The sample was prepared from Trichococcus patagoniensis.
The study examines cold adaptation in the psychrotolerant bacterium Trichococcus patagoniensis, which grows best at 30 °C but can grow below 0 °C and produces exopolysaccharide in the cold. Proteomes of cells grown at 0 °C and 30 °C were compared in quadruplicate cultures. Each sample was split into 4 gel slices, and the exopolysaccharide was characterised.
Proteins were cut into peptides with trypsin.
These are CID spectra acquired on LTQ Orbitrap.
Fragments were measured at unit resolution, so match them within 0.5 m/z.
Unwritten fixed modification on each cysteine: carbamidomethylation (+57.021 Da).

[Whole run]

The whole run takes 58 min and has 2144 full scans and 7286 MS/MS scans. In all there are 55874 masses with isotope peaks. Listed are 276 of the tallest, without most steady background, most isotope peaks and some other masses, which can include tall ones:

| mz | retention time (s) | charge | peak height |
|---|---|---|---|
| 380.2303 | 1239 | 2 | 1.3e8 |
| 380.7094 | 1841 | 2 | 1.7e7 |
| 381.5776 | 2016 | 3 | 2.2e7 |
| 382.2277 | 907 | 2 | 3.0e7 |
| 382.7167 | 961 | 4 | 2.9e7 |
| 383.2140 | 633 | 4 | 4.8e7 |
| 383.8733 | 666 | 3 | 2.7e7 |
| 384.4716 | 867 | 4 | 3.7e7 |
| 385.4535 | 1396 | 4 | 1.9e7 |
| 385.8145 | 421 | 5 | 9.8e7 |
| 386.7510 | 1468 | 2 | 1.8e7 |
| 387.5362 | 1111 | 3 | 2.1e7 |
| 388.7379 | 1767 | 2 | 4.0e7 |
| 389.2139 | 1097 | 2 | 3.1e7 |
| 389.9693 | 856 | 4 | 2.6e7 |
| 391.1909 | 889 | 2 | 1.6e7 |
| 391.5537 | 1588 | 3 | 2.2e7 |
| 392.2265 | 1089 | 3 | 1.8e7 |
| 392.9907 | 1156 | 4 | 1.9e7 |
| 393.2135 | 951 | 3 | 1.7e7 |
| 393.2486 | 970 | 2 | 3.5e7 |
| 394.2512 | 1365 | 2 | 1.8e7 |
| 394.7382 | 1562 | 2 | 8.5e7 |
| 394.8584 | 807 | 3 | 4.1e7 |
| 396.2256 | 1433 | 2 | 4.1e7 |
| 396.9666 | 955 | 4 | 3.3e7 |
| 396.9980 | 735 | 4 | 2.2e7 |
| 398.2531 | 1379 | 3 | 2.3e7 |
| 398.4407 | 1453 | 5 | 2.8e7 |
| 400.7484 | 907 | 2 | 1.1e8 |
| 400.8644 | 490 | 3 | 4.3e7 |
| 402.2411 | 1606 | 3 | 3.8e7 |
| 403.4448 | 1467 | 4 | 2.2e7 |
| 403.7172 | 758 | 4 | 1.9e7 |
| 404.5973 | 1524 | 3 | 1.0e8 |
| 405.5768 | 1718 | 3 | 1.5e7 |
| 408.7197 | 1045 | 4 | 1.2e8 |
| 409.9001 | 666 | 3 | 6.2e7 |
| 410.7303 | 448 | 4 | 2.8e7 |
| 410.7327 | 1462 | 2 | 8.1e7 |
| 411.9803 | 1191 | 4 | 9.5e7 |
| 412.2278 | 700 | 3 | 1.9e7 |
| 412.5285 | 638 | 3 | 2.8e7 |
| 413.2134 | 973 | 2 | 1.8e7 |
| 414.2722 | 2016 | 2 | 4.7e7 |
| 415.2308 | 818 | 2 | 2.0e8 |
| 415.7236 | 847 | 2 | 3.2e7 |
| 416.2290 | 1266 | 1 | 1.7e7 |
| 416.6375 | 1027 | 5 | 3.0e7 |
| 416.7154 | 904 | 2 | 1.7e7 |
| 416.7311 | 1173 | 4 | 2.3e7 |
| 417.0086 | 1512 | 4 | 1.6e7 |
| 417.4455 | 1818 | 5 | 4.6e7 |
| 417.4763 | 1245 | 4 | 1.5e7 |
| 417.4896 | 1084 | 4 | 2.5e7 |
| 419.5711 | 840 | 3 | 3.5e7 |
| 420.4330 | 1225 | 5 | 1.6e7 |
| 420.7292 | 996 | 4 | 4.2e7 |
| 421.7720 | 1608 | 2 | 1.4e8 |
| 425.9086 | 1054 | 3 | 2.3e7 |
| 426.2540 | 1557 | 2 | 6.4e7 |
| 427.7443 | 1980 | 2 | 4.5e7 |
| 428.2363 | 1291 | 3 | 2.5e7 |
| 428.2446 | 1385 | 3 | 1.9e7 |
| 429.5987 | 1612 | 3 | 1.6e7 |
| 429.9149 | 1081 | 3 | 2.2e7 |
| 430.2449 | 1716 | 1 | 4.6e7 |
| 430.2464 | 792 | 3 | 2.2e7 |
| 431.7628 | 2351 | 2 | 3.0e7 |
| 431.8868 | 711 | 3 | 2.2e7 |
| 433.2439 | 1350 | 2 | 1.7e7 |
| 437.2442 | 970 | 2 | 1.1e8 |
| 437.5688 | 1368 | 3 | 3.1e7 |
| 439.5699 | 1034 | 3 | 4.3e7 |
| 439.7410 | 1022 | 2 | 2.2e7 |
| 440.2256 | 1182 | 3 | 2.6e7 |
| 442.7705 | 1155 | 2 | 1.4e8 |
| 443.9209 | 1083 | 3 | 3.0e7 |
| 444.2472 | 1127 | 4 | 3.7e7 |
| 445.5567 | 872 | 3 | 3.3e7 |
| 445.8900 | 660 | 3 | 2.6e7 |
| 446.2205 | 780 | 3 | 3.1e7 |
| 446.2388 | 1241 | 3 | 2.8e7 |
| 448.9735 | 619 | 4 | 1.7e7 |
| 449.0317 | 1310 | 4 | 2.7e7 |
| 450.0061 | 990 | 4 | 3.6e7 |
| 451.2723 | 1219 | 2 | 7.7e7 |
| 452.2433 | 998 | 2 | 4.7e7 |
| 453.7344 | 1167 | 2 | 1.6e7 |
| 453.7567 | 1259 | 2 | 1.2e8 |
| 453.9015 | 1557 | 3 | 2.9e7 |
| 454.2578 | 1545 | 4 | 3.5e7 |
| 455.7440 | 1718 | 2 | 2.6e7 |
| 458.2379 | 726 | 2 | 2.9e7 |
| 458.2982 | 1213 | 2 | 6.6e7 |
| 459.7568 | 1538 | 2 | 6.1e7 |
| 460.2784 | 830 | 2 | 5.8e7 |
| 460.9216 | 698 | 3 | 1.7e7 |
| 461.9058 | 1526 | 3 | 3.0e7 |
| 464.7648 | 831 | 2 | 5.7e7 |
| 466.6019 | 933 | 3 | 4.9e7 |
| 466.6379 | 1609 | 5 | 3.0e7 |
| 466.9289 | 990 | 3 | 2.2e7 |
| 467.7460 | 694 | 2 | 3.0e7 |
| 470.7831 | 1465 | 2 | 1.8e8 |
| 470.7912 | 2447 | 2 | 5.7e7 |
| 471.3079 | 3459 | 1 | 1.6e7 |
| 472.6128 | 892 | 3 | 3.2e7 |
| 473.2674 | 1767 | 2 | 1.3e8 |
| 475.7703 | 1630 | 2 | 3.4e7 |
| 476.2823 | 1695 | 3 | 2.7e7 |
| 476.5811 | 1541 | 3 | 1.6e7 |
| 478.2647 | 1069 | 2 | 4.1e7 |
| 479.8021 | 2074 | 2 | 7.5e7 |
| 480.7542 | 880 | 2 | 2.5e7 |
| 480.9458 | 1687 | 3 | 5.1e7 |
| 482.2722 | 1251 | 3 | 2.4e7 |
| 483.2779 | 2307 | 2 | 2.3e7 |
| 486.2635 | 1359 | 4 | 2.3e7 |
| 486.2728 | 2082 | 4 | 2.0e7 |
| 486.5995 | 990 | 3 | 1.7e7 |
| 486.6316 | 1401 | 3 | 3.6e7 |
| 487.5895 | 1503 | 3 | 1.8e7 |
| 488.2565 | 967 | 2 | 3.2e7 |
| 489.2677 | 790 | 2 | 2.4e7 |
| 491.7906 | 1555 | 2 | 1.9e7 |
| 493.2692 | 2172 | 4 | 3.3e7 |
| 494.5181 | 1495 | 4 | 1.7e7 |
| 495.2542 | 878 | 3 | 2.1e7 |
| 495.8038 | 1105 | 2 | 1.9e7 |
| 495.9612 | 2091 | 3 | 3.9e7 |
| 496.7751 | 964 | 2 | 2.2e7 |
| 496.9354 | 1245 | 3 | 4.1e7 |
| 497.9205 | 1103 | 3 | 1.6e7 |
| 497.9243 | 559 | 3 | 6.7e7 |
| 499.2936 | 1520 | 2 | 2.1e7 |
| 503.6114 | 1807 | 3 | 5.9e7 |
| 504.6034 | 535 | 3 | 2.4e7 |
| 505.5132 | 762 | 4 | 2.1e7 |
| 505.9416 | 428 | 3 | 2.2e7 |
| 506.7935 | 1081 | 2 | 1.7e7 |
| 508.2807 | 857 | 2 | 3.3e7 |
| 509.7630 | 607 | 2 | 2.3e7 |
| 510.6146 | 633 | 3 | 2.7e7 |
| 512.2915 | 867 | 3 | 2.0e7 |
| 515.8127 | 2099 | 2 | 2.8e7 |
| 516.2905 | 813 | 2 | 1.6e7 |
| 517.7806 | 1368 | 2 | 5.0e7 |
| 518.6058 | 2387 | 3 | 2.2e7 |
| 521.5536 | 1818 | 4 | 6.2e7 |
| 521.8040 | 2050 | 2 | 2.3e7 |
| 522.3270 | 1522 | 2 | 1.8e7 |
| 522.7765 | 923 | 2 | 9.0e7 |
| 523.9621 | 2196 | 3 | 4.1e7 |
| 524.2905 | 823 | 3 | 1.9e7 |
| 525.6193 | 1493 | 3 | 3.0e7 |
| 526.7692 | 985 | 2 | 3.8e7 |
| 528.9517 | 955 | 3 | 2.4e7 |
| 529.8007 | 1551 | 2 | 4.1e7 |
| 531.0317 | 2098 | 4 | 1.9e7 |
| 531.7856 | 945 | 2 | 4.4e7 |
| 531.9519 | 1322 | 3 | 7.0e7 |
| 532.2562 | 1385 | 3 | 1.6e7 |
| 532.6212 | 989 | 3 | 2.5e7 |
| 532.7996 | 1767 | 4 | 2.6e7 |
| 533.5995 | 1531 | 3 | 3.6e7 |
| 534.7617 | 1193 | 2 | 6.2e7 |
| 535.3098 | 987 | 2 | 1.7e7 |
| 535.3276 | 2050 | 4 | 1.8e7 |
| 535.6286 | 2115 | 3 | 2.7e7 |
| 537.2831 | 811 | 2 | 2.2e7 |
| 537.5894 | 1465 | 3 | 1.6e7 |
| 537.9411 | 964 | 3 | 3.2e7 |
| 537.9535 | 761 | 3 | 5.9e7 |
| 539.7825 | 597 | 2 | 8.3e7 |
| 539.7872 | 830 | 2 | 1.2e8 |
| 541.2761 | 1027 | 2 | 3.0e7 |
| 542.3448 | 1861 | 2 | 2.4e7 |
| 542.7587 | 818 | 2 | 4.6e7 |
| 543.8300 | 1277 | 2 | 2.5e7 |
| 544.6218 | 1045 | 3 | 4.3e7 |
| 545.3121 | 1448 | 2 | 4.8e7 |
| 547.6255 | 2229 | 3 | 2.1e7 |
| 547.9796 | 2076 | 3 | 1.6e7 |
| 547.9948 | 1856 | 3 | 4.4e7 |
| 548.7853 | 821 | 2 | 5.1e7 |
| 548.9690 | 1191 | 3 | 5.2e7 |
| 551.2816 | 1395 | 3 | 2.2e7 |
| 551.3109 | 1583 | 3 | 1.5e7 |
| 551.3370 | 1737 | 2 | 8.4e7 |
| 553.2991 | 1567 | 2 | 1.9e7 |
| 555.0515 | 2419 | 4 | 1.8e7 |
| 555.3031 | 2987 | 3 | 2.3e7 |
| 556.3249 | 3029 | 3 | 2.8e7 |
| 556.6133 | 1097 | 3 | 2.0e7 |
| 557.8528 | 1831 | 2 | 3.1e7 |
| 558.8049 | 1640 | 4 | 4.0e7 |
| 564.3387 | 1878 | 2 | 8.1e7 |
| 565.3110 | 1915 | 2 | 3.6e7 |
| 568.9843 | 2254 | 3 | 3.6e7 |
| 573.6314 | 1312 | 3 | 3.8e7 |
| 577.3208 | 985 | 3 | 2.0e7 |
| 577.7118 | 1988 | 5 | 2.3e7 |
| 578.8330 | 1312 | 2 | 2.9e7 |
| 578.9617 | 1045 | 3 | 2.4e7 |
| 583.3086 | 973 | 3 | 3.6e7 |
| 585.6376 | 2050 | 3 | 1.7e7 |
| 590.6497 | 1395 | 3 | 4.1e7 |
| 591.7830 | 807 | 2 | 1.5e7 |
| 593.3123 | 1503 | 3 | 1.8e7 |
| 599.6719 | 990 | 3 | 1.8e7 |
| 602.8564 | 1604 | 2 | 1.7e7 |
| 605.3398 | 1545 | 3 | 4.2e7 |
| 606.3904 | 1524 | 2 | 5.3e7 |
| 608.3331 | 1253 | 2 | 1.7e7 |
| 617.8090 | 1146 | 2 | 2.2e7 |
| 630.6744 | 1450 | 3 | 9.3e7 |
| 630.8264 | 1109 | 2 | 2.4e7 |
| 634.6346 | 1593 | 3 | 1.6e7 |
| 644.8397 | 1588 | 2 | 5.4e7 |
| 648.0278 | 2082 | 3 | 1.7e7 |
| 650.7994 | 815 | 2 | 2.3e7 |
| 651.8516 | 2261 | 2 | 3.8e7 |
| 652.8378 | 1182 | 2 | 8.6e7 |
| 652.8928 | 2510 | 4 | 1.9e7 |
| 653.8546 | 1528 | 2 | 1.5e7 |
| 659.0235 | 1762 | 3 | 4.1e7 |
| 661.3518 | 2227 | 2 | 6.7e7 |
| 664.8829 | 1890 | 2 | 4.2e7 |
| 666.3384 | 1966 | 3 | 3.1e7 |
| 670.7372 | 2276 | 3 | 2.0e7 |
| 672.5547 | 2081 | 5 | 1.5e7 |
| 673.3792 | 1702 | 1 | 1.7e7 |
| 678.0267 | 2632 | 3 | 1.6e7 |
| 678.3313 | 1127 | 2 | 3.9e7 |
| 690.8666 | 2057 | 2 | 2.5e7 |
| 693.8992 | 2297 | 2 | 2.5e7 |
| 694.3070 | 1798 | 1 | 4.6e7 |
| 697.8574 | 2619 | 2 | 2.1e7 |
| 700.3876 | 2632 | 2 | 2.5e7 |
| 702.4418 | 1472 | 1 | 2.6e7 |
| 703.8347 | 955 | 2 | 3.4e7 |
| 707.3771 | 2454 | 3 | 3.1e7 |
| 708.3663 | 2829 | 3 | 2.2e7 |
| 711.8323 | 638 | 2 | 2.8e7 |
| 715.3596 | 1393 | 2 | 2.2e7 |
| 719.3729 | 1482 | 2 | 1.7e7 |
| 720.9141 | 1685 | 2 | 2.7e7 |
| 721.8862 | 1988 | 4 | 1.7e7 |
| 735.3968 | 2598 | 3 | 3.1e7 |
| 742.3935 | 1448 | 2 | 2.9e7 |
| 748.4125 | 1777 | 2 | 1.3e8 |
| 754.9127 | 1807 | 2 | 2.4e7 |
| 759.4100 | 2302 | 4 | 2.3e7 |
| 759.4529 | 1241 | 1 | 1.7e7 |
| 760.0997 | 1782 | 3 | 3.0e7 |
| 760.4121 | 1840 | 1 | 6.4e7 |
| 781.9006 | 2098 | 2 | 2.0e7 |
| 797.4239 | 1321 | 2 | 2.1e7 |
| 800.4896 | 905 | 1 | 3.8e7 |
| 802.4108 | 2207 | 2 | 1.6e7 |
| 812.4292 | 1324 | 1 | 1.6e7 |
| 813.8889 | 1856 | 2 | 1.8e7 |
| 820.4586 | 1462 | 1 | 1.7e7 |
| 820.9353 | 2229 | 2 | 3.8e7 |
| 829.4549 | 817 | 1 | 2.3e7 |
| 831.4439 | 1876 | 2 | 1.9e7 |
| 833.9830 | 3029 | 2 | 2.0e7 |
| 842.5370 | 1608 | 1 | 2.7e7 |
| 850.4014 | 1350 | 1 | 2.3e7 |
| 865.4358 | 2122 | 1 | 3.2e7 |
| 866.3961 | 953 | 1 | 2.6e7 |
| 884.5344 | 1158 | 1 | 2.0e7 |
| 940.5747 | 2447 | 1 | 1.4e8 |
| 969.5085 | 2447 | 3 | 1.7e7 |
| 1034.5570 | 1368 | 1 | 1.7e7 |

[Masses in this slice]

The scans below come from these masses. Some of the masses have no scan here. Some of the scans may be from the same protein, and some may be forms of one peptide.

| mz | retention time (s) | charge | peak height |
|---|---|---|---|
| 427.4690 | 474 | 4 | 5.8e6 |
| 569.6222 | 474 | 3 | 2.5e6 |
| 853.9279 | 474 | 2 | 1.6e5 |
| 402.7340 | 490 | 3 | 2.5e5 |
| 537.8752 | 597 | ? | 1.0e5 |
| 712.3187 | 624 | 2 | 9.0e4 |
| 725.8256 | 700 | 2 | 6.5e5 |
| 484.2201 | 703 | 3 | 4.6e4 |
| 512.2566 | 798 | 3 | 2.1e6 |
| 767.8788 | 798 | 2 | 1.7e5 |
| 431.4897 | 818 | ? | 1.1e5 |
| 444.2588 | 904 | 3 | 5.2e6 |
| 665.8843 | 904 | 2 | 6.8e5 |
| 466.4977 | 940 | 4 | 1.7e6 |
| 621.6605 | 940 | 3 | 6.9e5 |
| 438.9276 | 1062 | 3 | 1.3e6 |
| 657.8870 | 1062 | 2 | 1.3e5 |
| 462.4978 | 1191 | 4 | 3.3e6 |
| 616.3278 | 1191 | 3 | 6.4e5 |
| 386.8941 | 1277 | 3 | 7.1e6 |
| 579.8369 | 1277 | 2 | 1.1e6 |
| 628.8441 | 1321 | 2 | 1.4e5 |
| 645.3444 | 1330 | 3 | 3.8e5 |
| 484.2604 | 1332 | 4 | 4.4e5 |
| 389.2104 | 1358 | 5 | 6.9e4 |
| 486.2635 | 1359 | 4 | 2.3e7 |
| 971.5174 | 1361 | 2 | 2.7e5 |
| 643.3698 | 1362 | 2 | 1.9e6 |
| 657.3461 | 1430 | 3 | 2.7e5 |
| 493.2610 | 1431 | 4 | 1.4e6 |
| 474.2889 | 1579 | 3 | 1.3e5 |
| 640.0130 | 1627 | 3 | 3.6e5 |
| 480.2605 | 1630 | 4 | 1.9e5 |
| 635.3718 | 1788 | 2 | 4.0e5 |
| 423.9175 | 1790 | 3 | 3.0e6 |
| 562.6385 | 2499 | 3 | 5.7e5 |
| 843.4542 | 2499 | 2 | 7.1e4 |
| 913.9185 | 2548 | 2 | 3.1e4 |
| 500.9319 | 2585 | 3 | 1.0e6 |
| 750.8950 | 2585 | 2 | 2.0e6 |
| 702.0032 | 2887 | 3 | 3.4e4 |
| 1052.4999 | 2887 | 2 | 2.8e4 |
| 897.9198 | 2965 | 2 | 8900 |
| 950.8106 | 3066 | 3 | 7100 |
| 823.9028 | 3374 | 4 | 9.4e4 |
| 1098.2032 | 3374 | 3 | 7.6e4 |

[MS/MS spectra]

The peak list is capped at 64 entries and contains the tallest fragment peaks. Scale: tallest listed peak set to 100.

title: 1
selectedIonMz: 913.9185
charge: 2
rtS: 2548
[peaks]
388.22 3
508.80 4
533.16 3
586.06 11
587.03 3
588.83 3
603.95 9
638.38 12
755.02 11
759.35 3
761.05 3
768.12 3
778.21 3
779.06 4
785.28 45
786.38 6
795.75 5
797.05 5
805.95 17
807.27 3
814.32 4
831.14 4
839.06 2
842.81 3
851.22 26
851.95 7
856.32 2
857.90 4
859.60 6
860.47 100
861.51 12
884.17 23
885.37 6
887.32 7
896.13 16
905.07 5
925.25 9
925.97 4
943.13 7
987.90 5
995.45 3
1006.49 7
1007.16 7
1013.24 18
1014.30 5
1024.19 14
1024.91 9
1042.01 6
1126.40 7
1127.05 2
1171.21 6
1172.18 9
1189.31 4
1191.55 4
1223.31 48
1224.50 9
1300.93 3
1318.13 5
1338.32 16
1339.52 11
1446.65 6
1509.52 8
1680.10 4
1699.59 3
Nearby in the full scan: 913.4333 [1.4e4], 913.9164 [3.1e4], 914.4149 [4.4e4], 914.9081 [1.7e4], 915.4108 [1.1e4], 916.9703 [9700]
Candidate: ESTGNDPLEVFEQAM[Dioxidation]K
Est. probability: 90%
Peak labels: 586.06 [b(6)-H2O] | 603.95 [b(6)] | 638.38 [y(5)] | 755.02 [y(13)²⁺] | 768.12 [y(6)-NH3] | 785.28 [y(6)] | 786.38 [y(6) iso1] | 805.95 [y(14)²⁺] | 814.32 [b(8)] | 884.17 [y(7)] | 885.37 [y(7) iso1] | 925.25 [b(9)-H2O] | 943.13 [b(9)] | 1013.24 [y(8)] | 1024.19 [b(10)-H2O] | 1126.40 [y(9)] | 1171.21 [b(11)-H2O] | 1172.18 [b(11)-NH3] | 1189.31 [b(11)] | 1223.31 [y(10)] | 1224.50 [y(10) iso1] | 1338.32 [y(11)] | 1339.52 [y(11) iso1] | 1509.52 [y(13)]

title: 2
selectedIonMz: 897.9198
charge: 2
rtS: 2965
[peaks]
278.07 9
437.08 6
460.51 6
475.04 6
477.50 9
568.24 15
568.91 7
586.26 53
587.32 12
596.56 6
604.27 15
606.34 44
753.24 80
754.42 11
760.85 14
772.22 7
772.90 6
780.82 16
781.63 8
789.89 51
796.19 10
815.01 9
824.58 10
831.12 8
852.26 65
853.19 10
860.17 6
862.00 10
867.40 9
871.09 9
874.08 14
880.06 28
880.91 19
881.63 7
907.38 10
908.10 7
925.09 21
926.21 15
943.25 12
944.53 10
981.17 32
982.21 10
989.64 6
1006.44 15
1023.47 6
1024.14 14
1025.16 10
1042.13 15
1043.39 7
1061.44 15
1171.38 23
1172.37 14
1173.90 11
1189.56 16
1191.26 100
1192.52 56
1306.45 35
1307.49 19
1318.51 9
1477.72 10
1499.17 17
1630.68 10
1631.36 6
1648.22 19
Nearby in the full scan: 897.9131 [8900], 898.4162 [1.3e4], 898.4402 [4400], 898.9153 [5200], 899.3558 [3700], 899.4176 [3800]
Against scan 1, this peptide measures about 32.00 Da lighter. Shared peaks include scan 1's b(6), b(9) and b(11). Moved by the same mass: that scan's y(5) to 606.34, y(6) to 753.24, y(7) to 852.26, y(8) to 981.17, y(10) to 1191.26.
Candidate: ESTGNDPLEVFEQAMK
Est. probability: 99%
Peak labels: 278.07 [y(2)] | 596.56 [y(10)²⁺] | 604.27 [b(6)] | 606.34 [y(5)] | 753.24 [y(6)] | 754.42 [y(6) iso1] | 780.82 [y(14)-H2O²⁺] | 789.89 [y(14)²⁺] | 796.19 [b(8)-H2O] | 852.26 [y(7)] | 853.19 [y(7) iso1] | 943.25 [b(9)] | 981.17 [y(8)] | 982.21 [y(8) iso1] | 1042.13 [b(10)] | 1171.38 [b(11)-H2O] | 1189.56 [b(11)] | 1191.26 [y(10)] | 1306.45 [y(11)] | 1307.49 [y(11) iso1] | 1318.51 [b(12)] | 1477.72 [y(13)] | 1630.68 [b(15)-H2O] | 1631.36 [b(15)-NH3]

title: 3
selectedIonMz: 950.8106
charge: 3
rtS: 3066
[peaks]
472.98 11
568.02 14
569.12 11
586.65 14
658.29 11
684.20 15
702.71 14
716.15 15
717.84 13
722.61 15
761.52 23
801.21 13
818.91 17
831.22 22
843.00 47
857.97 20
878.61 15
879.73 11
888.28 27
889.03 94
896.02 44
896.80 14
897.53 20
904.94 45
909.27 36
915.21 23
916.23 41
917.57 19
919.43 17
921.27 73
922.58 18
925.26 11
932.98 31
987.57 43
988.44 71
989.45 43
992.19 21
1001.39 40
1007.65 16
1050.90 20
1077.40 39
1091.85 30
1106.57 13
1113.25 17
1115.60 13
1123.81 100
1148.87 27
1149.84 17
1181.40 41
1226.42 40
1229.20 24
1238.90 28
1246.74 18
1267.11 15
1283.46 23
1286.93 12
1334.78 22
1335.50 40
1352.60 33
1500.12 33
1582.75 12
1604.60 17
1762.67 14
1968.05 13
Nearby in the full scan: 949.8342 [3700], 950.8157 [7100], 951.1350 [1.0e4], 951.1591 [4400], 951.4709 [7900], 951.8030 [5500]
Candidate: ESTGNDPLEVFEQAM[Oxidation]KNIM[Oxidation]PVLEVK
Est. probability: 90%
Peak labels: 472.98 [y(8)²⁺] | 684.20 [b(7)-NH3 or y(6)] | 702.71 [y(12)²⁺] | 831.22 [y(7) or y(14)²⁺] | 904.94 [y(15)²⁺] | 925.26 [b(9)-H2O] | 1001.39 [b(18)-H2O²⁺] | 1123.81 [b(20)-H2O²⁺ or y(19)²⁺] | 1181.40 [y(20)²⁺] | 1238.90 [y(21)²⁺ or b(22)²⁺] | 1267.11 [y(22)²⁺] | 1352.60 [b(24)²⁺]

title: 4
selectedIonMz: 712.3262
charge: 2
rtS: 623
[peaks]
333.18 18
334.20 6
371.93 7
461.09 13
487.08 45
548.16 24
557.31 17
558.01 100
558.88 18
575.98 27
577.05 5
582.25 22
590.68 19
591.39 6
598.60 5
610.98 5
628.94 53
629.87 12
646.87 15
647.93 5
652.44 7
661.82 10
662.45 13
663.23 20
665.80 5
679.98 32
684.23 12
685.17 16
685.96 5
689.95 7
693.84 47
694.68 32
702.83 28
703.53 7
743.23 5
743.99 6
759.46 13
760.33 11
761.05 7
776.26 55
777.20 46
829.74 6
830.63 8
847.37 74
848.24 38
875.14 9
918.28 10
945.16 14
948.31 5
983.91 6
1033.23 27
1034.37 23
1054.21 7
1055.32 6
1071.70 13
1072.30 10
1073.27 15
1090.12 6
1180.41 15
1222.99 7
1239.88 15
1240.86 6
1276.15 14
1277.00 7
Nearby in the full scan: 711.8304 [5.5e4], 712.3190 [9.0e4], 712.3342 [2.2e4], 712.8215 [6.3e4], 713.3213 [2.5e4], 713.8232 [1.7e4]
Candidate: EIM[Oxidation]DAANNSGASVK as its M+1 isotope
Est. probability: 70%
Other possibilities: EIM[Oxidation]DAANN[Deamidated]SGASVK, 15%
The extra dalton could be deamidation or an isotope peak.
Peak labels (best match): 333.18 [y(3)] | 371.93 [b(3)-H2O] | 461.09 [y(5)] | 487.08 [b(4)-H2O] | 548.16 [y(6)] | 558.01 [b(5)-H2O] | 558.88 [b(5)-H2O iso1] | 575.98 [b(5)] | 577.05 [b(5) iso1] | 590.68 [y(12)²⁺] | 662.45 [y(7)] | 702.83 [prec-H2O²⁺] | 743.23 [b(7)-H2O] | 761.05 [b(7)] | 776.26 [y(8)] | 847.37 [y(9)] | 848.24 [y(9) iso1] | 875.14 [b(8)] | 918.28 [y(10)] | 945.16 [b(9)-NH3] | 1033.23 [y(11)] | 1072.30 [b(11)-H2O] | 1073.27 [b(11)-NH3] | 1180.41 [y(12)]

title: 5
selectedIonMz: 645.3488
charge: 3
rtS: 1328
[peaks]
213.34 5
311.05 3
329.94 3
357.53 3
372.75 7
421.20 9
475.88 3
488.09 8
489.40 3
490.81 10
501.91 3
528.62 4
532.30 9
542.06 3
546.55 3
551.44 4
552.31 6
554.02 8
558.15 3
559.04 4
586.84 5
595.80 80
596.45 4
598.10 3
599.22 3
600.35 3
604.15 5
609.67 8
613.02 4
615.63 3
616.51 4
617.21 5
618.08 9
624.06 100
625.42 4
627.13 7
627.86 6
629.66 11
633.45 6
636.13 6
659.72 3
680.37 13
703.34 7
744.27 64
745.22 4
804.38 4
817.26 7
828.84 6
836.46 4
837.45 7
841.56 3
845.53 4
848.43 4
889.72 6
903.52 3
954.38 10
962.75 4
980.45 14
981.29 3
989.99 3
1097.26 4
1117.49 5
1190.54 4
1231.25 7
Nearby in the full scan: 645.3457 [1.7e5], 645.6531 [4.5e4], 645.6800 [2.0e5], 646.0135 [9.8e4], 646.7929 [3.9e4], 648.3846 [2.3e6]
Candidate: REVM[Oxidation]PDPIYNSKLVTR
Est. probability: 99%
Peak labels: 421.20 [b(7)²⁺] | 488.09 [y(4)] | 490.81 [y(8)²⁺] | 532.30 [b(4)] | 595.80 [y(10)²⁺] | 659.72 [b(11)²⁺] | 703.34 [y(6)] | 744.27 [b(6)] | 745.22 [b(6) iso1] | 817.26 [y(7)] | 954.38 [b(8)] | 980.45 [y(8)] | 981.29 [y(8) iso1] | 1117.49 [b(9)] | 1190.54 [y(10)]

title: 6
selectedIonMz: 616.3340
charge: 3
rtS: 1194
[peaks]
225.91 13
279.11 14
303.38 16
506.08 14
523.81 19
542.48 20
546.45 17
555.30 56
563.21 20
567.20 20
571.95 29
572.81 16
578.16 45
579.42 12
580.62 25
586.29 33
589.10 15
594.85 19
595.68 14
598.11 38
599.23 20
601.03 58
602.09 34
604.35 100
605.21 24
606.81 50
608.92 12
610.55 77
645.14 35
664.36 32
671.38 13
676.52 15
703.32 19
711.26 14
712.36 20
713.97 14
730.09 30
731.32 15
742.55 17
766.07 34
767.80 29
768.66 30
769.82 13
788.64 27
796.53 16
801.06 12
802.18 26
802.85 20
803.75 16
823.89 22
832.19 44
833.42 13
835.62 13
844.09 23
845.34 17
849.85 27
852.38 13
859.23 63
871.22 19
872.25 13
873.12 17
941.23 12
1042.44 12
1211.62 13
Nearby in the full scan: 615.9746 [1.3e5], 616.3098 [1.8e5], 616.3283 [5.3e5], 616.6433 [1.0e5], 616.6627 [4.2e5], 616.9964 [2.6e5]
Candidate: LAKEIMDAANNSGASVKK
Est. probability: 90%
Peak labels: 523.81 [y(11)²⁺] | 555.30 [b(5) or y(16)³⁺] | 586.29 [b(11)²⁺] | 610.55 [prec-H2O³⁺] | 676.52 [y(7)] | 703.32 [y(14)²⁺] | 767.80 [y(15)²⁺] | 832.19 [y(16)²⁺]

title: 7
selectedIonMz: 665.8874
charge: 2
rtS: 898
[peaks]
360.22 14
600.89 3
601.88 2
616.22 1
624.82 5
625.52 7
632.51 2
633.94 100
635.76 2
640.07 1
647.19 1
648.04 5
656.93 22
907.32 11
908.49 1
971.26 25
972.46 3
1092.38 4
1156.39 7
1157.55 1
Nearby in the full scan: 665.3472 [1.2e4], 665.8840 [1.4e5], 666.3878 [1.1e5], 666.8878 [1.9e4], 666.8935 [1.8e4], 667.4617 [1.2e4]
Candidate: LINRIM[Oxidation]VDGKR
Est. probability: 60%
Peak labels: 360.22 [y(3)] | 656.93 [prec-H2O²⁺] | 971.26 [b(8)] | 1156.39 [b(10)] | 1157.55 [b(10) iso1]

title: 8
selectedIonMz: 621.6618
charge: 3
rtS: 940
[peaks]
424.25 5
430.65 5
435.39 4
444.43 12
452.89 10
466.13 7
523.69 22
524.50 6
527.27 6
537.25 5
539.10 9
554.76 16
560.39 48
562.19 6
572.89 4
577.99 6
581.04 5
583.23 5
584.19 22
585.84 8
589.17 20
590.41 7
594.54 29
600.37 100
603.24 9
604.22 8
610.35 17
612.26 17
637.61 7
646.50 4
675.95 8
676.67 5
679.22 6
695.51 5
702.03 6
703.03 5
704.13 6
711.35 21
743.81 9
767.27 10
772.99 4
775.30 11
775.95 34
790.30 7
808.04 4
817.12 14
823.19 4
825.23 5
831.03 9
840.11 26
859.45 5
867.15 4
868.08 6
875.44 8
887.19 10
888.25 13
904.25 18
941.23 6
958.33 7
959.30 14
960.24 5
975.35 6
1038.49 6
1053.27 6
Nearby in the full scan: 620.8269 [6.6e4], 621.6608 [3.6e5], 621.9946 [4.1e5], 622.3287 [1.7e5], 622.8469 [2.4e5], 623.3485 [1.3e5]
Compared with scan 6, this peptide measures about 15.98 Da heavier. Shared peaks include scan 6's y(11)²⁺. Moved by the same mass, divided by the ion's charge: scan 6's b(11)²⁺ to 594.54, y(14)²⁺ to 711.35, y(15)²⁺ to 775.95, y(16)²⁺ to 840.11.
Candidate: LAKEIM[Oxidation]DAANNSGASVKK
Est. probability: 99%
Peak labels: 452.89 [y(9)²⁺] | 523.69 [y(11)²⁺] | 560.39 [y(16)³⁺] | 589.17 [y(6)] | 594.54 [b(11)²⁺] | 637.61 [b(12)²⁺] | 711.35 [y(14)²⁺] | 775.95 [y(15)²⁺] | 790.30 [y(8)] | 817.12 [b(7)] | 840.11 [y(16)²⁺] | 875.44 [y(17)²⁺] | 888.25 [b(8)] | 904.25 [y(9)] | 959.30 [b(9)] | 960.24 [b(9) iso1] | 975.35 [y(10)]

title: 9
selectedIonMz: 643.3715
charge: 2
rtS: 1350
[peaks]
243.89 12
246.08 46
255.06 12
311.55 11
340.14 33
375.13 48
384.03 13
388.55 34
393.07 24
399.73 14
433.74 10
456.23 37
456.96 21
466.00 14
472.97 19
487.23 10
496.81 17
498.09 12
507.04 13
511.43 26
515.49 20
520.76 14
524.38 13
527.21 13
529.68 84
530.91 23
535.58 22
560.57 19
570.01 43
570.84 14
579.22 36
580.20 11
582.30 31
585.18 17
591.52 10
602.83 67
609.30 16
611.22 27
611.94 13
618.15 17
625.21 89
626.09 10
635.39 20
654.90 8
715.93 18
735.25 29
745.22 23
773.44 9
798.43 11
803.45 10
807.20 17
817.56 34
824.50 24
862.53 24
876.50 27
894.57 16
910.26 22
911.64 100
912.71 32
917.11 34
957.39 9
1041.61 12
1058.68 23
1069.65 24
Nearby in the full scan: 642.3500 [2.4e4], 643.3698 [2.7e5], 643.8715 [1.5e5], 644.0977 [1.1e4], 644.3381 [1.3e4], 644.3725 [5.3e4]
Candidate: NIM[Oxidation]PVLEVKAR
Est. probability: 98%
Peak labels: 246.08 [y(2)] | 375.13 [b(3)] | 529.68 [y(9)²⁺] | 894.57 [b(8)-H2O or y(8)-NH3] | 911.64 [y(8)] | 912.71 [y(8) iso1] | 1041.61 [y(9)-NH3] | 1058.68 [y(9)]

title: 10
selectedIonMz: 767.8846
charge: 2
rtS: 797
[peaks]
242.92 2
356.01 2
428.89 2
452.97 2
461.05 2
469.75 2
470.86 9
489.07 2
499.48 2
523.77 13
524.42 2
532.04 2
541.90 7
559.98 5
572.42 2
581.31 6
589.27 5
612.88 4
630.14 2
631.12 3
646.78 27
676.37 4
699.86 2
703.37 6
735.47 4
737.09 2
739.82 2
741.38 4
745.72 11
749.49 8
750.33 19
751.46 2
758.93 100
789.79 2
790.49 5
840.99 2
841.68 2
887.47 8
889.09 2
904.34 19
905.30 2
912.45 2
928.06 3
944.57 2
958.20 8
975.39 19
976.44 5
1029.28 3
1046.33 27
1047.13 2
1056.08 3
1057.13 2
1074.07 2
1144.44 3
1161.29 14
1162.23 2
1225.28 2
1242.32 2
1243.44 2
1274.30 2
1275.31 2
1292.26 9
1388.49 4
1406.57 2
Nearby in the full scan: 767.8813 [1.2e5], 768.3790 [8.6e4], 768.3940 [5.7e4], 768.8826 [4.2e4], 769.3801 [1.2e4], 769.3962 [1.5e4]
Against scan 6, the neutral mass is about 312.23 Da lighter. Shared peaks include that scan's y(7), y(11)²⁺ and y(14)²⁺.
Candidate: EIMDAANNSGASVKK
Est. probability: 99%
Peak labels: 242.92 [b(2)] | 356.01 [b(3)-H2O] | 470.86 [b(4)-H2O] | 489.07 [b(4)] | 523.77 [y(11)²⁺] | 541.90 [b(5)-H2O] | 559.98 [b(5)] | 581.31 [y(12)²⁺] | 589.27 [y(6)] | 631.12 [b(6)] | 646.78 [y(13)²⁺] | 676.37 [y(7)] | 703.37 [y(14)²⁺] | 758.93 [prec-H2O²⁺] | 790.49 [y(8)] | 904.34 [y(9)] | 905.30 [y(9) iso1] | 975.39 [y(10)] | 976.44 [y(10) iso1] | 1029.28 [y(11)-NH3] | 1046.33 [y(11)] | 1161.29 [b(12)] | 1162.23 [b(12) iso1] | 1242.32 [b(13)-H2O] | 1275.31 [y(13)-NH3] | 1292.26 [y(13)]

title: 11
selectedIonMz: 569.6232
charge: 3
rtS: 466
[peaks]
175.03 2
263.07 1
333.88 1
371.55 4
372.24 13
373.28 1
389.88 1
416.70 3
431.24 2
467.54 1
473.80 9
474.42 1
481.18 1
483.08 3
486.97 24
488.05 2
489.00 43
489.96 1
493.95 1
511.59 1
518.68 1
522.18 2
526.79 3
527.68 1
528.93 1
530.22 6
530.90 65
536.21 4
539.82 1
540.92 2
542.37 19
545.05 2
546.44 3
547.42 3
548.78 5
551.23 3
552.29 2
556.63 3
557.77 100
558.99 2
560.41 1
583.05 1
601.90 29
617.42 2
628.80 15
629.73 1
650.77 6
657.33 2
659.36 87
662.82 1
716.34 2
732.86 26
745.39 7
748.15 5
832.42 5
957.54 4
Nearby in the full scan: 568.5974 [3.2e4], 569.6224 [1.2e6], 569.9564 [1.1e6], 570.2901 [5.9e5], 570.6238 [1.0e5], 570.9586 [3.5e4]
Candidate: EIM[Oxidation]DAANNSGASVKKR
Est. probability: 99%
Peak labels: 416.70 [y(8)²⁺] | 473.80 [y(9)²⁺] | 486.97 [b(4)-H2O] | 488.05 [b(4)-H2O iso1] | 489.00 [y(14)³⁺] | 526.79 [y(15)³⁺] | 530.22 [y(4)] | 530.90 [y(10)²⁺] | 557.77 [y(11)-NH3²⁺ or y(11)-H2O²⁺] | 601.90 [y(12)²⁺] | 659.36 [y(13)²⁺] | 732.86 [y(14)²⁺] | 745.39 [y(7)] | 832.42 [y(8)]

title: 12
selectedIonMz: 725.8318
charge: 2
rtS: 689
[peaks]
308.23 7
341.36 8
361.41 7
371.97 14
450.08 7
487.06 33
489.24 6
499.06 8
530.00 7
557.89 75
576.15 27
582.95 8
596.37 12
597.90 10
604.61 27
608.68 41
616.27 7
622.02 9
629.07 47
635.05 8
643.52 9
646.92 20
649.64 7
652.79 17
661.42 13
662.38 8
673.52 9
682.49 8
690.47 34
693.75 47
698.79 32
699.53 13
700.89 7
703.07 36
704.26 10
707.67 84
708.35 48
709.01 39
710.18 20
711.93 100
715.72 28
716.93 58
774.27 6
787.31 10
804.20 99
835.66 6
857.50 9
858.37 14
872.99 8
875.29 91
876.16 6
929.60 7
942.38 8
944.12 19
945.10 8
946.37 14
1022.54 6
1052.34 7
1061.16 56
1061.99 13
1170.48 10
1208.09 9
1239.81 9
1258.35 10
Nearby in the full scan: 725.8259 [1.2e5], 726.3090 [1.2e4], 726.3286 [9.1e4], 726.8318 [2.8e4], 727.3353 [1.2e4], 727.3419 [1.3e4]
Candidate: EIM[Oxidation]DAANNSGAS[Formyl]VK
Est. probability: 85%
Peak labels: 371.97 [b(3)-H2O] | 487.06 [b(4)-H2O] | 489.24 [y(5)] | 576.15 [b(5) or y(6)] | 604.61 [y(12)²⁺] | 629.07 [b(6)-H2O] | 646.92 [b(6)] | 661.42 [y(13)²⁺] | 690.47 [y(7)] | 716.93 [prec-H2O²⁺] | 787.31 [y(8)-NH3] | 804.20 [y(8)] | 858.37 [y(9)-NH3 or b(8)-NH3] | 875.29 [y(9)] | 876.16 [y(9) iso1] | 944.12 [b(9)-H2O] | 946.37 [y(10)] | 1061.16 [y(11)] | 1061.99 [y(11) iso1]

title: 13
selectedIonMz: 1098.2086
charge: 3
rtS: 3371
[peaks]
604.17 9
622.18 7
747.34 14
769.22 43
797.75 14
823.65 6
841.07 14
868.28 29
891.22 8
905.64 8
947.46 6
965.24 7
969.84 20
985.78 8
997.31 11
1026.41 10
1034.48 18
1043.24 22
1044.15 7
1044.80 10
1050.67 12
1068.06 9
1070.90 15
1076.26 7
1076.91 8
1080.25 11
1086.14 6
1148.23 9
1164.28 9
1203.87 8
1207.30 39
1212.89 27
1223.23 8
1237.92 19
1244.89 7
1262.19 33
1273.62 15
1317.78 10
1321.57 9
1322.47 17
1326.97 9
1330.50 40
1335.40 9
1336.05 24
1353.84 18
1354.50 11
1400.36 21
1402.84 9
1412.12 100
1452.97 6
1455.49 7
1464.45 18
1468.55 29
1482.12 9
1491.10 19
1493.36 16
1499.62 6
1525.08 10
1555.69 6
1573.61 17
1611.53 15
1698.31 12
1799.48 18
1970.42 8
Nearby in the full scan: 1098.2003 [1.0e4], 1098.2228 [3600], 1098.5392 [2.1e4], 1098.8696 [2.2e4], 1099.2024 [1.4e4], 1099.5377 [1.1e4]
Candidate: AATILYNAFEM[Oxidation]IKESTGNDPLEVFEQAM[Oxidation]K
Est. probability: 99%
Peak labels: 604.17 [y(10)²⁺ or y(5)-H2O] | 622.18 [y(5)] | 747.34 [b(7) or y(13)²⁺] | 769.22 [y(6)] | 868.28 [y(7)] | 891.22 [b(16)-H2O²⁺] | 905.64 [y(16)²⁺] | 965.24 [b(9)] | 969.84 [y(17)²⁺] | 985.78 [b(18)²⁺] | 997.31 [y(8)] | 1026.41 [y(18)²⁺] | 1034.48 [b(19)-H2O²⁺] | 1043.24 [b(19)²⁺] | 1050.67 [y(27)³⁺] | 1076.26 [b(10)-H2O] | 1148.23 [b(21)²⁺] | 1164.28 [y(20)²⁺] | 1203.87 [b(22)-H2O²⁺] | 1207.30 [y(10)] | 1212.89 [b(22)²⁺] | 1223.23 [b(11)-H2O] | 1237.92 [y(21)²⁺] | 1262.19 [b(23)²⁺] | 1273.62 [y(22)²⁺] | 1321.57 [y(23)-H2O²⁺] | 1322.47 [y(11)] | 1326.97 [b(24)-H2O²⁺] | 1330.50 [y(23)²⁺] | 1336.05 [b(24)²⁺] | 1354.50 [b(12)] | 1400.36 [b(25)²⁺] | 1412.12 [y(24)²⁺] | 1455.49 [b(26)-H2O²⁺] | 1464.45 [b(26)²⁺ or b(13)-H2O] | 1468.55 [y(25)²⁺] | 1491.10 [b(27)-H2O²⁺] | 1493.36 [y(13)] | 1525.08 [y(26)²⁺] | 1573.61 [b(28)²⁺] | 1611.53 [b(14)] | 1799.48 [b(16)]

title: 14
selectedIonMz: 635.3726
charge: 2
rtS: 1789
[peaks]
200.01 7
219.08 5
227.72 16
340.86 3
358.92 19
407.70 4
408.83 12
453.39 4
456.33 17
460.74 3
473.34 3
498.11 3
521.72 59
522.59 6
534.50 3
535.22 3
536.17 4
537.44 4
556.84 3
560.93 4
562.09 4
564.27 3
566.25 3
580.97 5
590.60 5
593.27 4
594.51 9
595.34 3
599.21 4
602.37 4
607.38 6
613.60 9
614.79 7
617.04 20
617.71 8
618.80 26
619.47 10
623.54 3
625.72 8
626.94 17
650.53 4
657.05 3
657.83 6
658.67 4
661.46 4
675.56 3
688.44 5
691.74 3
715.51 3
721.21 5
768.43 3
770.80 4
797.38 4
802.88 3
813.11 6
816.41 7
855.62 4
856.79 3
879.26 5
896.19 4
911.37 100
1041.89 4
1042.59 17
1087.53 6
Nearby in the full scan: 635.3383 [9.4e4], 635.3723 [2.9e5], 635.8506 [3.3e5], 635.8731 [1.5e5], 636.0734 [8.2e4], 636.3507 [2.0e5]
Relative to scan 9, this peptide measures about 16.00 Da lighter. Shared peaks include that scan's y(8). Shifted by that mass, divided by the ion's charge: scan 9's b(3) to 358.92, y(9) to 1042.59, y(9)²⁺ to 521.72.
Candidate: NIMPVLEVKAR
Est. probability: 99%
Peak labels: 200.01 [a(2)] | 227.72 [b(2)] | 340.86 [b(3)-H2O] | 358.92 [b(3)] | 456.33 [y(8)²⁺ or b(4)] | 473.34 [y(4)] | 521.72 [y(9)²⁺] | 879.26 [b(8)-NH3] | 896.19 [b(8)] | 911.37 [y(8)] | 1042.59 [y(9)]

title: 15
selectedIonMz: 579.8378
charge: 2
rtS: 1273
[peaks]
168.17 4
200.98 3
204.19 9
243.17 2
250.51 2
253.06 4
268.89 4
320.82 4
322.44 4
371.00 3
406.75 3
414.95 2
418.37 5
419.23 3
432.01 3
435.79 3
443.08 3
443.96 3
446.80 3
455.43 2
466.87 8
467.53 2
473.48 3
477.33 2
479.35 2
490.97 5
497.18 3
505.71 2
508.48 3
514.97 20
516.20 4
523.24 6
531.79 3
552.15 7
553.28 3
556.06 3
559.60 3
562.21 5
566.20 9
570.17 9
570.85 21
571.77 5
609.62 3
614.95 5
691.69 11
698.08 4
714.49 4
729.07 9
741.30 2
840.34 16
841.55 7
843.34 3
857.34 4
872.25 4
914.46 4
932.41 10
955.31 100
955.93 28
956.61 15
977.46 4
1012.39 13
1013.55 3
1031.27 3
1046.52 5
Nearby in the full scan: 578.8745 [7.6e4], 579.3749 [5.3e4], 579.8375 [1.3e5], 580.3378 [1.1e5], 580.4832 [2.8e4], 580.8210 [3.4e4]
Candidate: LINRIMVDGK
Est. probability: 99%
Peak labels: 204.19 [y(2)] | 479.35 [b(4)-H2O] | 497.18 [b(4)] | 570.85 [prec-H2O²⁺] | 741.30 [b(6)] | 840.34 [b(7)] | 914.46 [y(8)-H2O] | 932.41 [y(8)] | 955.31 [b(8)] | 1012.39 [b(9)] | 1013.55 [b(9) iso1]

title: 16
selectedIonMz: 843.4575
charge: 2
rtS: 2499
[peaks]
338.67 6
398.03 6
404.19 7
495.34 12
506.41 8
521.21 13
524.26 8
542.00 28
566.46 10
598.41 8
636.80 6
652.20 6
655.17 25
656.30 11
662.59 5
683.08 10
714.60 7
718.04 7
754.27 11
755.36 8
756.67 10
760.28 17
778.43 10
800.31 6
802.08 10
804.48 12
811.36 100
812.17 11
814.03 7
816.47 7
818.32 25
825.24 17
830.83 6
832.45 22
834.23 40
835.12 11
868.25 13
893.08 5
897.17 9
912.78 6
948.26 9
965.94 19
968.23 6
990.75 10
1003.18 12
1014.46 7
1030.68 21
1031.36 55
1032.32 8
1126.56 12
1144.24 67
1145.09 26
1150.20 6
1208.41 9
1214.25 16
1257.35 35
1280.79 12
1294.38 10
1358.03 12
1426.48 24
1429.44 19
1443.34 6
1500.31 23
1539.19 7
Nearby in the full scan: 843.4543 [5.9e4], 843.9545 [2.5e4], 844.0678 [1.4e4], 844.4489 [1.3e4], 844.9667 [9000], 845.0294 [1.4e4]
Candidate: GKAATILYNAFEM[Oxidation]IK
Est. probability: 99%
Peak labels: 542.00 [b(6)] | 655.17 [b(7)] | 656.30 [b(7) iso1] | 683.08 [y(5)] | 754.27 [y(6)] | 800.31 [b(8)-H2O] | 818.32 [b(8)] | 834.23 [prec-H2O²⁺] | 868.25 [y(7)] | 1003.18 [b(10)] | 1031.36 [y(8)] | 1032.32 [y(8) iso1] | 1144.24 [y(9)] | 1145.09 [y(9) iso1] | 1150.20 [b(11)] | 1257.35 [y(10)] | 1426.48 [b(13)] | 1429.44 [y(12)] | 1500.31 [y(13)]

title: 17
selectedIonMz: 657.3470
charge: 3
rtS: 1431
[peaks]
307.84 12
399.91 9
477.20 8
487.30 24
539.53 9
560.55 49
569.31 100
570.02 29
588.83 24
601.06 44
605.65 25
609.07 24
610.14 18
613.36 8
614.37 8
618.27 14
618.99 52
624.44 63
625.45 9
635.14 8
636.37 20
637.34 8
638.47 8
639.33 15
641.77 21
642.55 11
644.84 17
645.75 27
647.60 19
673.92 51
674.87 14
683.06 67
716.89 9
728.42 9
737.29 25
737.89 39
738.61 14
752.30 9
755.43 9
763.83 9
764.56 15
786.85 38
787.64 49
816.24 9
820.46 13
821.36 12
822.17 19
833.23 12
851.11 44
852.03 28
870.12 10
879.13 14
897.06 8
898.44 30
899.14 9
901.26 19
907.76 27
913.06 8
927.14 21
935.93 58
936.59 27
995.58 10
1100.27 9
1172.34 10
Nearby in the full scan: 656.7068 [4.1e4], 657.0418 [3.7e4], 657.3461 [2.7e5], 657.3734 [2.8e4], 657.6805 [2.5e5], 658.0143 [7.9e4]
Candidate: VGGS[Formyl]NYQVPIEVRPDRR
Est. probability: 90%
Peak labels: 399.91 [y(6)²⁺] | 569.31 [y(9)²⁺] | 605.65 [y(15)³⁺] | 618.99 [y(10)²⁺] | 624.44 [y(16)³⁺] | 636.37 [b(12)²⁺] | 683.06 [y(11)²⁺] | 764.56 [y(12)²⁺] | 820.46 [b(15)²⁺] | 833.23 [b(8)] | 879.13 [y(14)²⁺] | 898.44 [b(16)²⁺ or y(15)-H2O²⁺] | 907.76 [y(15)²⁺] | 935.93 [y(16)²⁺]

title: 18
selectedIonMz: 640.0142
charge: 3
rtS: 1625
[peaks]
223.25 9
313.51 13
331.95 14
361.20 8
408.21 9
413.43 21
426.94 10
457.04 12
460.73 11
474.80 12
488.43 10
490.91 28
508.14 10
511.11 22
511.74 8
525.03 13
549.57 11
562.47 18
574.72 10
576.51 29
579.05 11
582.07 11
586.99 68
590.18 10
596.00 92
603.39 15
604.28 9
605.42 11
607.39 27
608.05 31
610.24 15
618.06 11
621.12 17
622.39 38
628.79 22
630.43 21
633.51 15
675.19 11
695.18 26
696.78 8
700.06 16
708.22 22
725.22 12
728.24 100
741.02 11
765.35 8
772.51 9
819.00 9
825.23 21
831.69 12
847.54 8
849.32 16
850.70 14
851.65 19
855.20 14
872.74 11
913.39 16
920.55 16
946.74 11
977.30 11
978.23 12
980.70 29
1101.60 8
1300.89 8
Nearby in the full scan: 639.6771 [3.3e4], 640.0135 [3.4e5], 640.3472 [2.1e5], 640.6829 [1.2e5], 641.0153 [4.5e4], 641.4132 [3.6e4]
Compared with scan 5, this peptide measures about 16.00 Da lighter. The peaks in common include that scan's y(4), y(8)²⁺ and y(10)²⁺. Shifted by that mass, divided by the ion's charge: that scan's b(6) to 728.24, b(7)²⁺ to 413.43, b(9) to 1101.60.
Candidate: REVMPDPIYNSKLVTR
Est. probability: 95%
Peak labels: 413.43 [b(7)²⁺] | 460.73 [b(8)-H2O²⁺] | 488.43 [y(4)] | 490.91 [y(8)²⁺] | 586.99 [y(10)-H2O²⁺] | 596.00 [y(10)²⁺] | 608.05 [b(10)²⁺] | 728.24 [b(6)] | 772.51 [b(13)²⁺] | 825.23 [b(7)] | 1101.60 [b(9)]

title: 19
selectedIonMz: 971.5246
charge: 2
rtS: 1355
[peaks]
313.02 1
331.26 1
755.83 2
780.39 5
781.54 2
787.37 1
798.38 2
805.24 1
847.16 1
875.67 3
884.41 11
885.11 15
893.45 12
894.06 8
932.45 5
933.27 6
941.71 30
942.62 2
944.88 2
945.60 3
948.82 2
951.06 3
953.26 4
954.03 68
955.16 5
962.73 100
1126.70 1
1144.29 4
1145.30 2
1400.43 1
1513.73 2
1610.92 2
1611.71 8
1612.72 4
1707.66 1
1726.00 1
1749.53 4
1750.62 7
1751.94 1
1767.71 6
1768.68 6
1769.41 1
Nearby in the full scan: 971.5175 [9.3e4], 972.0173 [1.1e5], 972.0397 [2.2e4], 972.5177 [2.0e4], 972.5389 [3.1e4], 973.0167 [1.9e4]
Candidate: VGGSNYQVPIEVRPDRR
Est. probability: 90%
Peak labels: 780.39 [y(6)-H2O] | 781.54 [y(6)-H2O iso1] | 798.38 [y(6)] | 805.24 [b(8)] | 893.45 [y(15)²⁺] | 962.73 [prec-H2O²⁺] | 1144.29 [b(11)] | 1145.30 [b(11) iso1] | 1611.71 [b(15)] | 1612.72 [b(15) iso1] | 1750.62 [b(16)-NH3]

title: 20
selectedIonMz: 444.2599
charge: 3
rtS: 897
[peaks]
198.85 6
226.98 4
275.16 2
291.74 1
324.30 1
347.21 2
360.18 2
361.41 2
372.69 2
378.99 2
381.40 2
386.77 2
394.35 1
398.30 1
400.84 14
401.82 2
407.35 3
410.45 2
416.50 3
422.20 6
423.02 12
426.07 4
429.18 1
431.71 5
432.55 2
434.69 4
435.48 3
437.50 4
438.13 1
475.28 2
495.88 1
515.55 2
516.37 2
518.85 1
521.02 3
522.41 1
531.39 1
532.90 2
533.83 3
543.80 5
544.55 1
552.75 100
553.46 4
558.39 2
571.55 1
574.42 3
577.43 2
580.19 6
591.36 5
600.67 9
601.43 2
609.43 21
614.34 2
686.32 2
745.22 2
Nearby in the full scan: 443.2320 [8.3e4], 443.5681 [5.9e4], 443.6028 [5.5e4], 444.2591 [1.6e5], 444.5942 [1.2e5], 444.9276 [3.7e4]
Candidate: LINRIM[Oxidation]VDGKR
Est. probability: 99%
Peak labels: 361.41 [y(6)²⁺] | 400.84 [y(10)-H2O³⁺] | 552.75 [y(9)²⁺] | 574.42 [y(5)] | 600.67 [y(10)-H2O²⁺ or y(10)-NH3²⁺] | 609.43 [y(10)²⁺]

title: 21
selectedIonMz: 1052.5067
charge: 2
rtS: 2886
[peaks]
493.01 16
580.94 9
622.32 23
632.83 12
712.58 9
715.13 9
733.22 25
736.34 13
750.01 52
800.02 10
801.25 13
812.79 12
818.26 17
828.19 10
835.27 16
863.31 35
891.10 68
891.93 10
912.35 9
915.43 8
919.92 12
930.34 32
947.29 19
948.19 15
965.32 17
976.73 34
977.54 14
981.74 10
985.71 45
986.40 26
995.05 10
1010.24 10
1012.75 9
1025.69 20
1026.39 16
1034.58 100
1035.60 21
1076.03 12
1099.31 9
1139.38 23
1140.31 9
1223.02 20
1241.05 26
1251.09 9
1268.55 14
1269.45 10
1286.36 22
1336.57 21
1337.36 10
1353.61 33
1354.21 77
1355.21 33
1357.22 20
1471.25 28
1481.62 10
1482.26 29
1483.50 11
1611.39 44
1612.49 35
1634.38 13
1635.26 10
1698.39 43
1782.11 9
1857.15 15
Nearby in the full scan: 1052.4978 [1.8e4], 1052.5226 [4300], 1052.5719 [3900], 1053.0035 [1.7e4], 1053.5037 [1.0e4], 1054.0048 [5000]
Against scan 13, the neutral mass is about 1188.61 Da lighter. Shared peaks include that scan's b(9), b(12), b(14) and b(18)²⁺. Shifted by that mass, divided by the ion's charge: scan 13's y(23)²⁺ to 736.34 (y(13)²⁺ here).
Candidate: AATILYNAFEM[Oxidation]IKESTGND
Est. probability: 99%
Peak labels: 493.01 [y(5)] | 736.34 [y(13)²⁺] | 750.01 [y(7)] | 800.02 [b(8)-H2O] | 801.25 [b(8)-NH3] | 818.26 [b(8)] | 863.31 [y(8)] | 947.29 [b(9)-H2O] | 965.32 [b(9)] | 985.71 [b(18)²⁺] | 1010.24 [y(9)] | 1139.38 [y(10)] | 1140.31 [y(10) iso1] | 1286.36 [y(11)] | 1354.21 [b(12)] | 1355.21 [b(12) iso1] | 1357.22 [y(12)] | 1471.25 [y(13)] | 1611.39 [b(14)] | 1612.49 [b(14) iso1] | 1634.38 [y(14)] | 1635.26 [y(14) iso1] | 1698.39 [b(15)]

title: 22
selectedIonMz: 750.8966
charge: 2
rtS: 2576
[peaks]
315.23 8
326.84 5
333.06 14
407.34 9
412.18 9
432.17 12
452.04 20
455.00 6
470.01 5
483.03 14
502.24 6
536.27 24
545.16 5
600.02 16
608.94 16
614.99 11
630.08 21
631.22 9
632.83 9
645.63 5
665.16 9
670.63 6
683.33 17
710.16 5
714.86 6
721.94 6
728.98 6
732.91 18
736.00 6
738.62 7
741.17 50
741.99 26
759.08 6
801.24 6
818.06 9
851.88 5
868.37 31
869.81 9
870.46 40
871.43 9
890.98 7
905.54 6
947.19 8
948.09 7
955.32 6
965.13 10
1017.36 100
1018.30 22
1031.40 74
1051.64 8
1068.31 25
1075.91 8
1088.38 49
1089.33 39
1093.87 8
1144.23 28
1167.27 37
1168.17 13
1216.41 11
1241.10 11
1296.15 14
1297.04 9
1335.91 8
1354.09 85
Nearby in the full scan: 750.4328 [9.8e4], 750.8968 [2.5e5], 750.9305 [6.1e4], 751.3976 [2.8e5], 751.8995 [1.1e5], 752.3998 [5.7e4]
Relative to scan 16, the neutral mass is about 185.12 Da lighter. Shared peaks include that scan's y(5), y(7) and y(8).
Candidate: AATILYNAFEM[Oxidation]IK
Est. probability: 99%
Peak labels: 407.34 [y(3)] | 536.27 [y(4)] | 683.33 [y(5)] | 801.24 [b(8)-NH3] | 868.37 [y(7)] | 1031.40 [y(8)]

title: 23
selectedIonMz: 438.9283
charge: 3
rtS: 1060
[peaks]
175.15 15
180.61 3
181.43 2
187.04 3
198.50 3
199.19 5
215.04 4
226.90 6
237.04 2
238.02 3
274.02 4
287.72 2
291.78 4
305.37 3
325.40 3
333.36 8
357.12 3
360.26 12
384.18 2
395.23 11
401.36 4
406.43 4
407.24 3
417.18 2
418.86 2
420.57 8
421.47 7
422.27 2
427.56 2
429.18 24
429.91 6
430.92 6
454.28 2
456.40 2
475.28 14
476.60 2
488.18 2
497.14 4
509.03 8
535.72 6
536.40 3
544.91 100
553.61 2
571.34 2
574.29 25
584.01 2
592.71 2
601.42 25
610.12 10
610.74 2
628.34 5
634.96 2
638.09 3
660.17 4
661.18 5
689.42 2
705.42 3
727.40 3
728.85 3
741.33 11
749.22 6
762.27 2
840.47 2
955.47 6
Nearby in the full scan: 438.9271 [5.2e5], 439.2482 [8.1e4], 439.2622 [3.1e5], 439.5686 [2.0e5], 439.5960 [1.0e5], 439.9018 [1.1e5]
Compared with scan 20, this peptide measures about 15.99 Da lighter. Recurring here: scan 20's y(5). Shifted by that mass, divided by the ion's charge: scan 20's y(9)²⁺ to 544.91, y(10)²⁺ to 601.42.
Candidate: LINRIMVDGKR
Est. probability: 99%
Peak labels: 175.15 [y(1)] | 199.19 [a(2)] | 287.72 [y(5)²⁺] | 360.26 [y(3)] | 395.23 [y(10)-H2O³⁺] | 420.57 [b(7)²⁺] | 475.28 [y(4)] | 497.14 [b(4)] | 544.91 [y(9)²⁺] | 574.29 [y(5)] | 601.42 [y(10)²⁺] | 610.12 [b(5)] | 705.42 [y(6)] | 741.33 [b(6)] | 840.47 [b(7)] | 955.47 [b(8)]

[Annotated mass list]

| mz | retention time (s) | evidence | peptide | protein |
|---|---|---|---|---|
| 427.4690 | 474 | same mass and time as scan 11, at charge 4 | EIM[Oxidation]DAANNSGASVKKR | rpsG |
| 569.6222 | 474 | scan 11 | EIM[Oxidation]DAANNSGASVKKR | rpsG |
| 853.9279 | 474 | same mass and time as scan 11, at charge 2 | EIM[Oxidation]DAANNSGASVKKR | rpsG |
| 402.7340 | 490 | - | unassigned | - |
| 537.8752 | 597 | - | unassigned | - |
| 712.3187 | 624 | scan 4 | EIM[Oxidation]DAANNSGASVK as its M+1 isotope (uncertain) | rpsG |
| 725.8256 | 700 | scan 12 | EIM[Oxidation]DAANNSGAS[Formyl]VK | rpsG |
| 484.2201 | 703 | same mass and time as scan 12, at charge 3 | EIM[Oxidation]DAANNSGAS[Formyl]VK | rpsG |
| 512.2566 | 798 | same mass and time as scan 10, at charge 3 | EIMDAANNSGASVKK | rpsG |
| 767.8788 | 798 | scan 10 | EIMDAANNSGASVKK | rpsG |
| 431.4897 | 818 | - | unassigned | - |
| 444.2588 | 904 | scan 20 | LINRIM[Oxidation]VDGKR | rpsG |
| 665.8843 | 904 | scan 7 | LINRIM[Oxidation]VDGKR (uncertain) | rpsG, if the peptide is right |
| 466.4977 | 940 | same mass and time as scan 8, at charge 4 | LAKEIM[Oxidation]DAANNSGASVKK | rpsG |
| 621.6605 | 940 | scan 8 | LAKEIM[Oxidation]DAANNSGASVKK | rpsG |
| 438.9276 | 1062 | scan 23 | LINRIMVDGKR | rpsG |
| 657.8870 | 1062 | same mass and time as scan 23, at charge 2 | LINRIMVDGKR | rpsG |
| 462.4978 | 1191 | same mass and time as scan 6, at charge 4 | LAKEIMDAANNSGASVKK | rpsG |
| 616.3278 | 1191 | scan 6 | LAKEIMDAANNSGASVKK | rpsG |
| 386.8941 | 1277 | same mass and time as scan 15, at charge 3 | LINRIMVDGK | rpsG |
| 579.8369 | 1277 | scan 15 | LINRIMVDGK | rpsG |
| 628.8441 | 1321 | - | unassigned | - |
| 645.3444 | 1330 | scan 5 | REVM[Oxidation]PDPIYNSKLVTR | rpsG |
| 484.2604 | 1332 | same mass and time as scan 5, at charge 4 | REVM[Oxidation]PDPIYNSKLVTR | rpsG |
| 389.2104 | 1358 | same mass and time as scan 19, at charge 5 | VGGSNYQVPIEVRPDRR | rpsG |
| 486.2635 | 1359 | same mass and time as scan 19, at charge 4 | VGGSNYQVPIEVRPDRR | rpsG |
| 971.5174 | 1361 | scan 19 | VGGSNYQVPIEVRPDRR | rpsG |
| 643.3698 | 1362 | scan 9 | NIM[Oxidation]PVLEVKAR | rpsG |
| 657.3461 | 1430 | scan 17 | VGGS[Formyl]NYQVPIEVRPDRR | rpsG |
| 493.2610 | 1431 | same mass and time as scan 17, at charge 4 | VGGS[Formyl]NYQVPIEVRPDRR | rpsG |
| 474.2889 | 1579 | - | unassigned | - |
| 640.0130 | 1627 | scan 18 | REVMPDPIYNSKLVTR | rpsG |
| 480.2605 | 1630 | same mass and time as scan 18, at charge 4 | REVMPDPIYNSKLVTR | rpsG |
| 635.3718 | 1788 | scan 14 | NIMPVLEVKAR | rpsG |
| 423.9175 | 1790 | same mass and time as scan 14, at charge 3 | NIMPVLEVKAR | rpsG |
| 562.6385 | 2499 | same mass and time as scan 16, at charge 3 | GKAATILYNAFEM[Oxidation]IK | rpsG |
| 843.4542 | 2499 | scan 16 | GKAATILYNAFEM[Oxidation]IK | rpsG |
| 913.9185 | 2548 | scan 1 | ESTGNDPLEVFEQAM[Dioxidation]K | rpsG |
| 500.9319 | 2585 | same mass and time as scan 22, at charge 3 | AATILYNAFEM[Oxidation]IK | rpsG |
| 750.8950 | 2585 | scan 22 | AATILYNAFEM[Oxidation]IK | rpsG |
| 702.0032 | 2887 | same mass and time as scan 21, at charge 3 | AATILYNAFEM[Oxidation]IKESTGND | rpsG |
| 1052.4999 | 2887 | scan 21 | AATILYNAFEM[Oxidation]IKESTGND | rpsG |
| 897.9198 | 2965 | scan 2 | ESTGNDPLEVFEQAMK | rpsG |
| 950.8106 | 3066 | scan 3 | ESTGNDPLEVFEQAM[Oxidation]KNIM[Oxidation]PVLEVK | rpsG |
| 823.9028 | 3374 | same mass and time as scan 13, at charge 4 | AATILYNAFEM[Oxidation]IKESTGNDPLEVFEQAM[Oxidation]K | rpsG |
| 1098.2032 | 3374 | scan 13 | AATILYNAFEM[Oxidation]IKESTGNDPLEVFEQAM[Oxidation]K | rpsG |

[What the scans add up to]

- Scans 1, 2, 3, 4, 5, 6, 8, 9, 10, 11, 12, 13, 14, 15, 16, 17, 18, 19, 20, 21, 22 and 23: 15 peptides of Small ribosomal subunit protein uS7 (rpsG, A0A2T5IPA7). These scans cover residues 10-78, 80-96 and 120-138 of its 156 residues. Scan 7 may belong here too.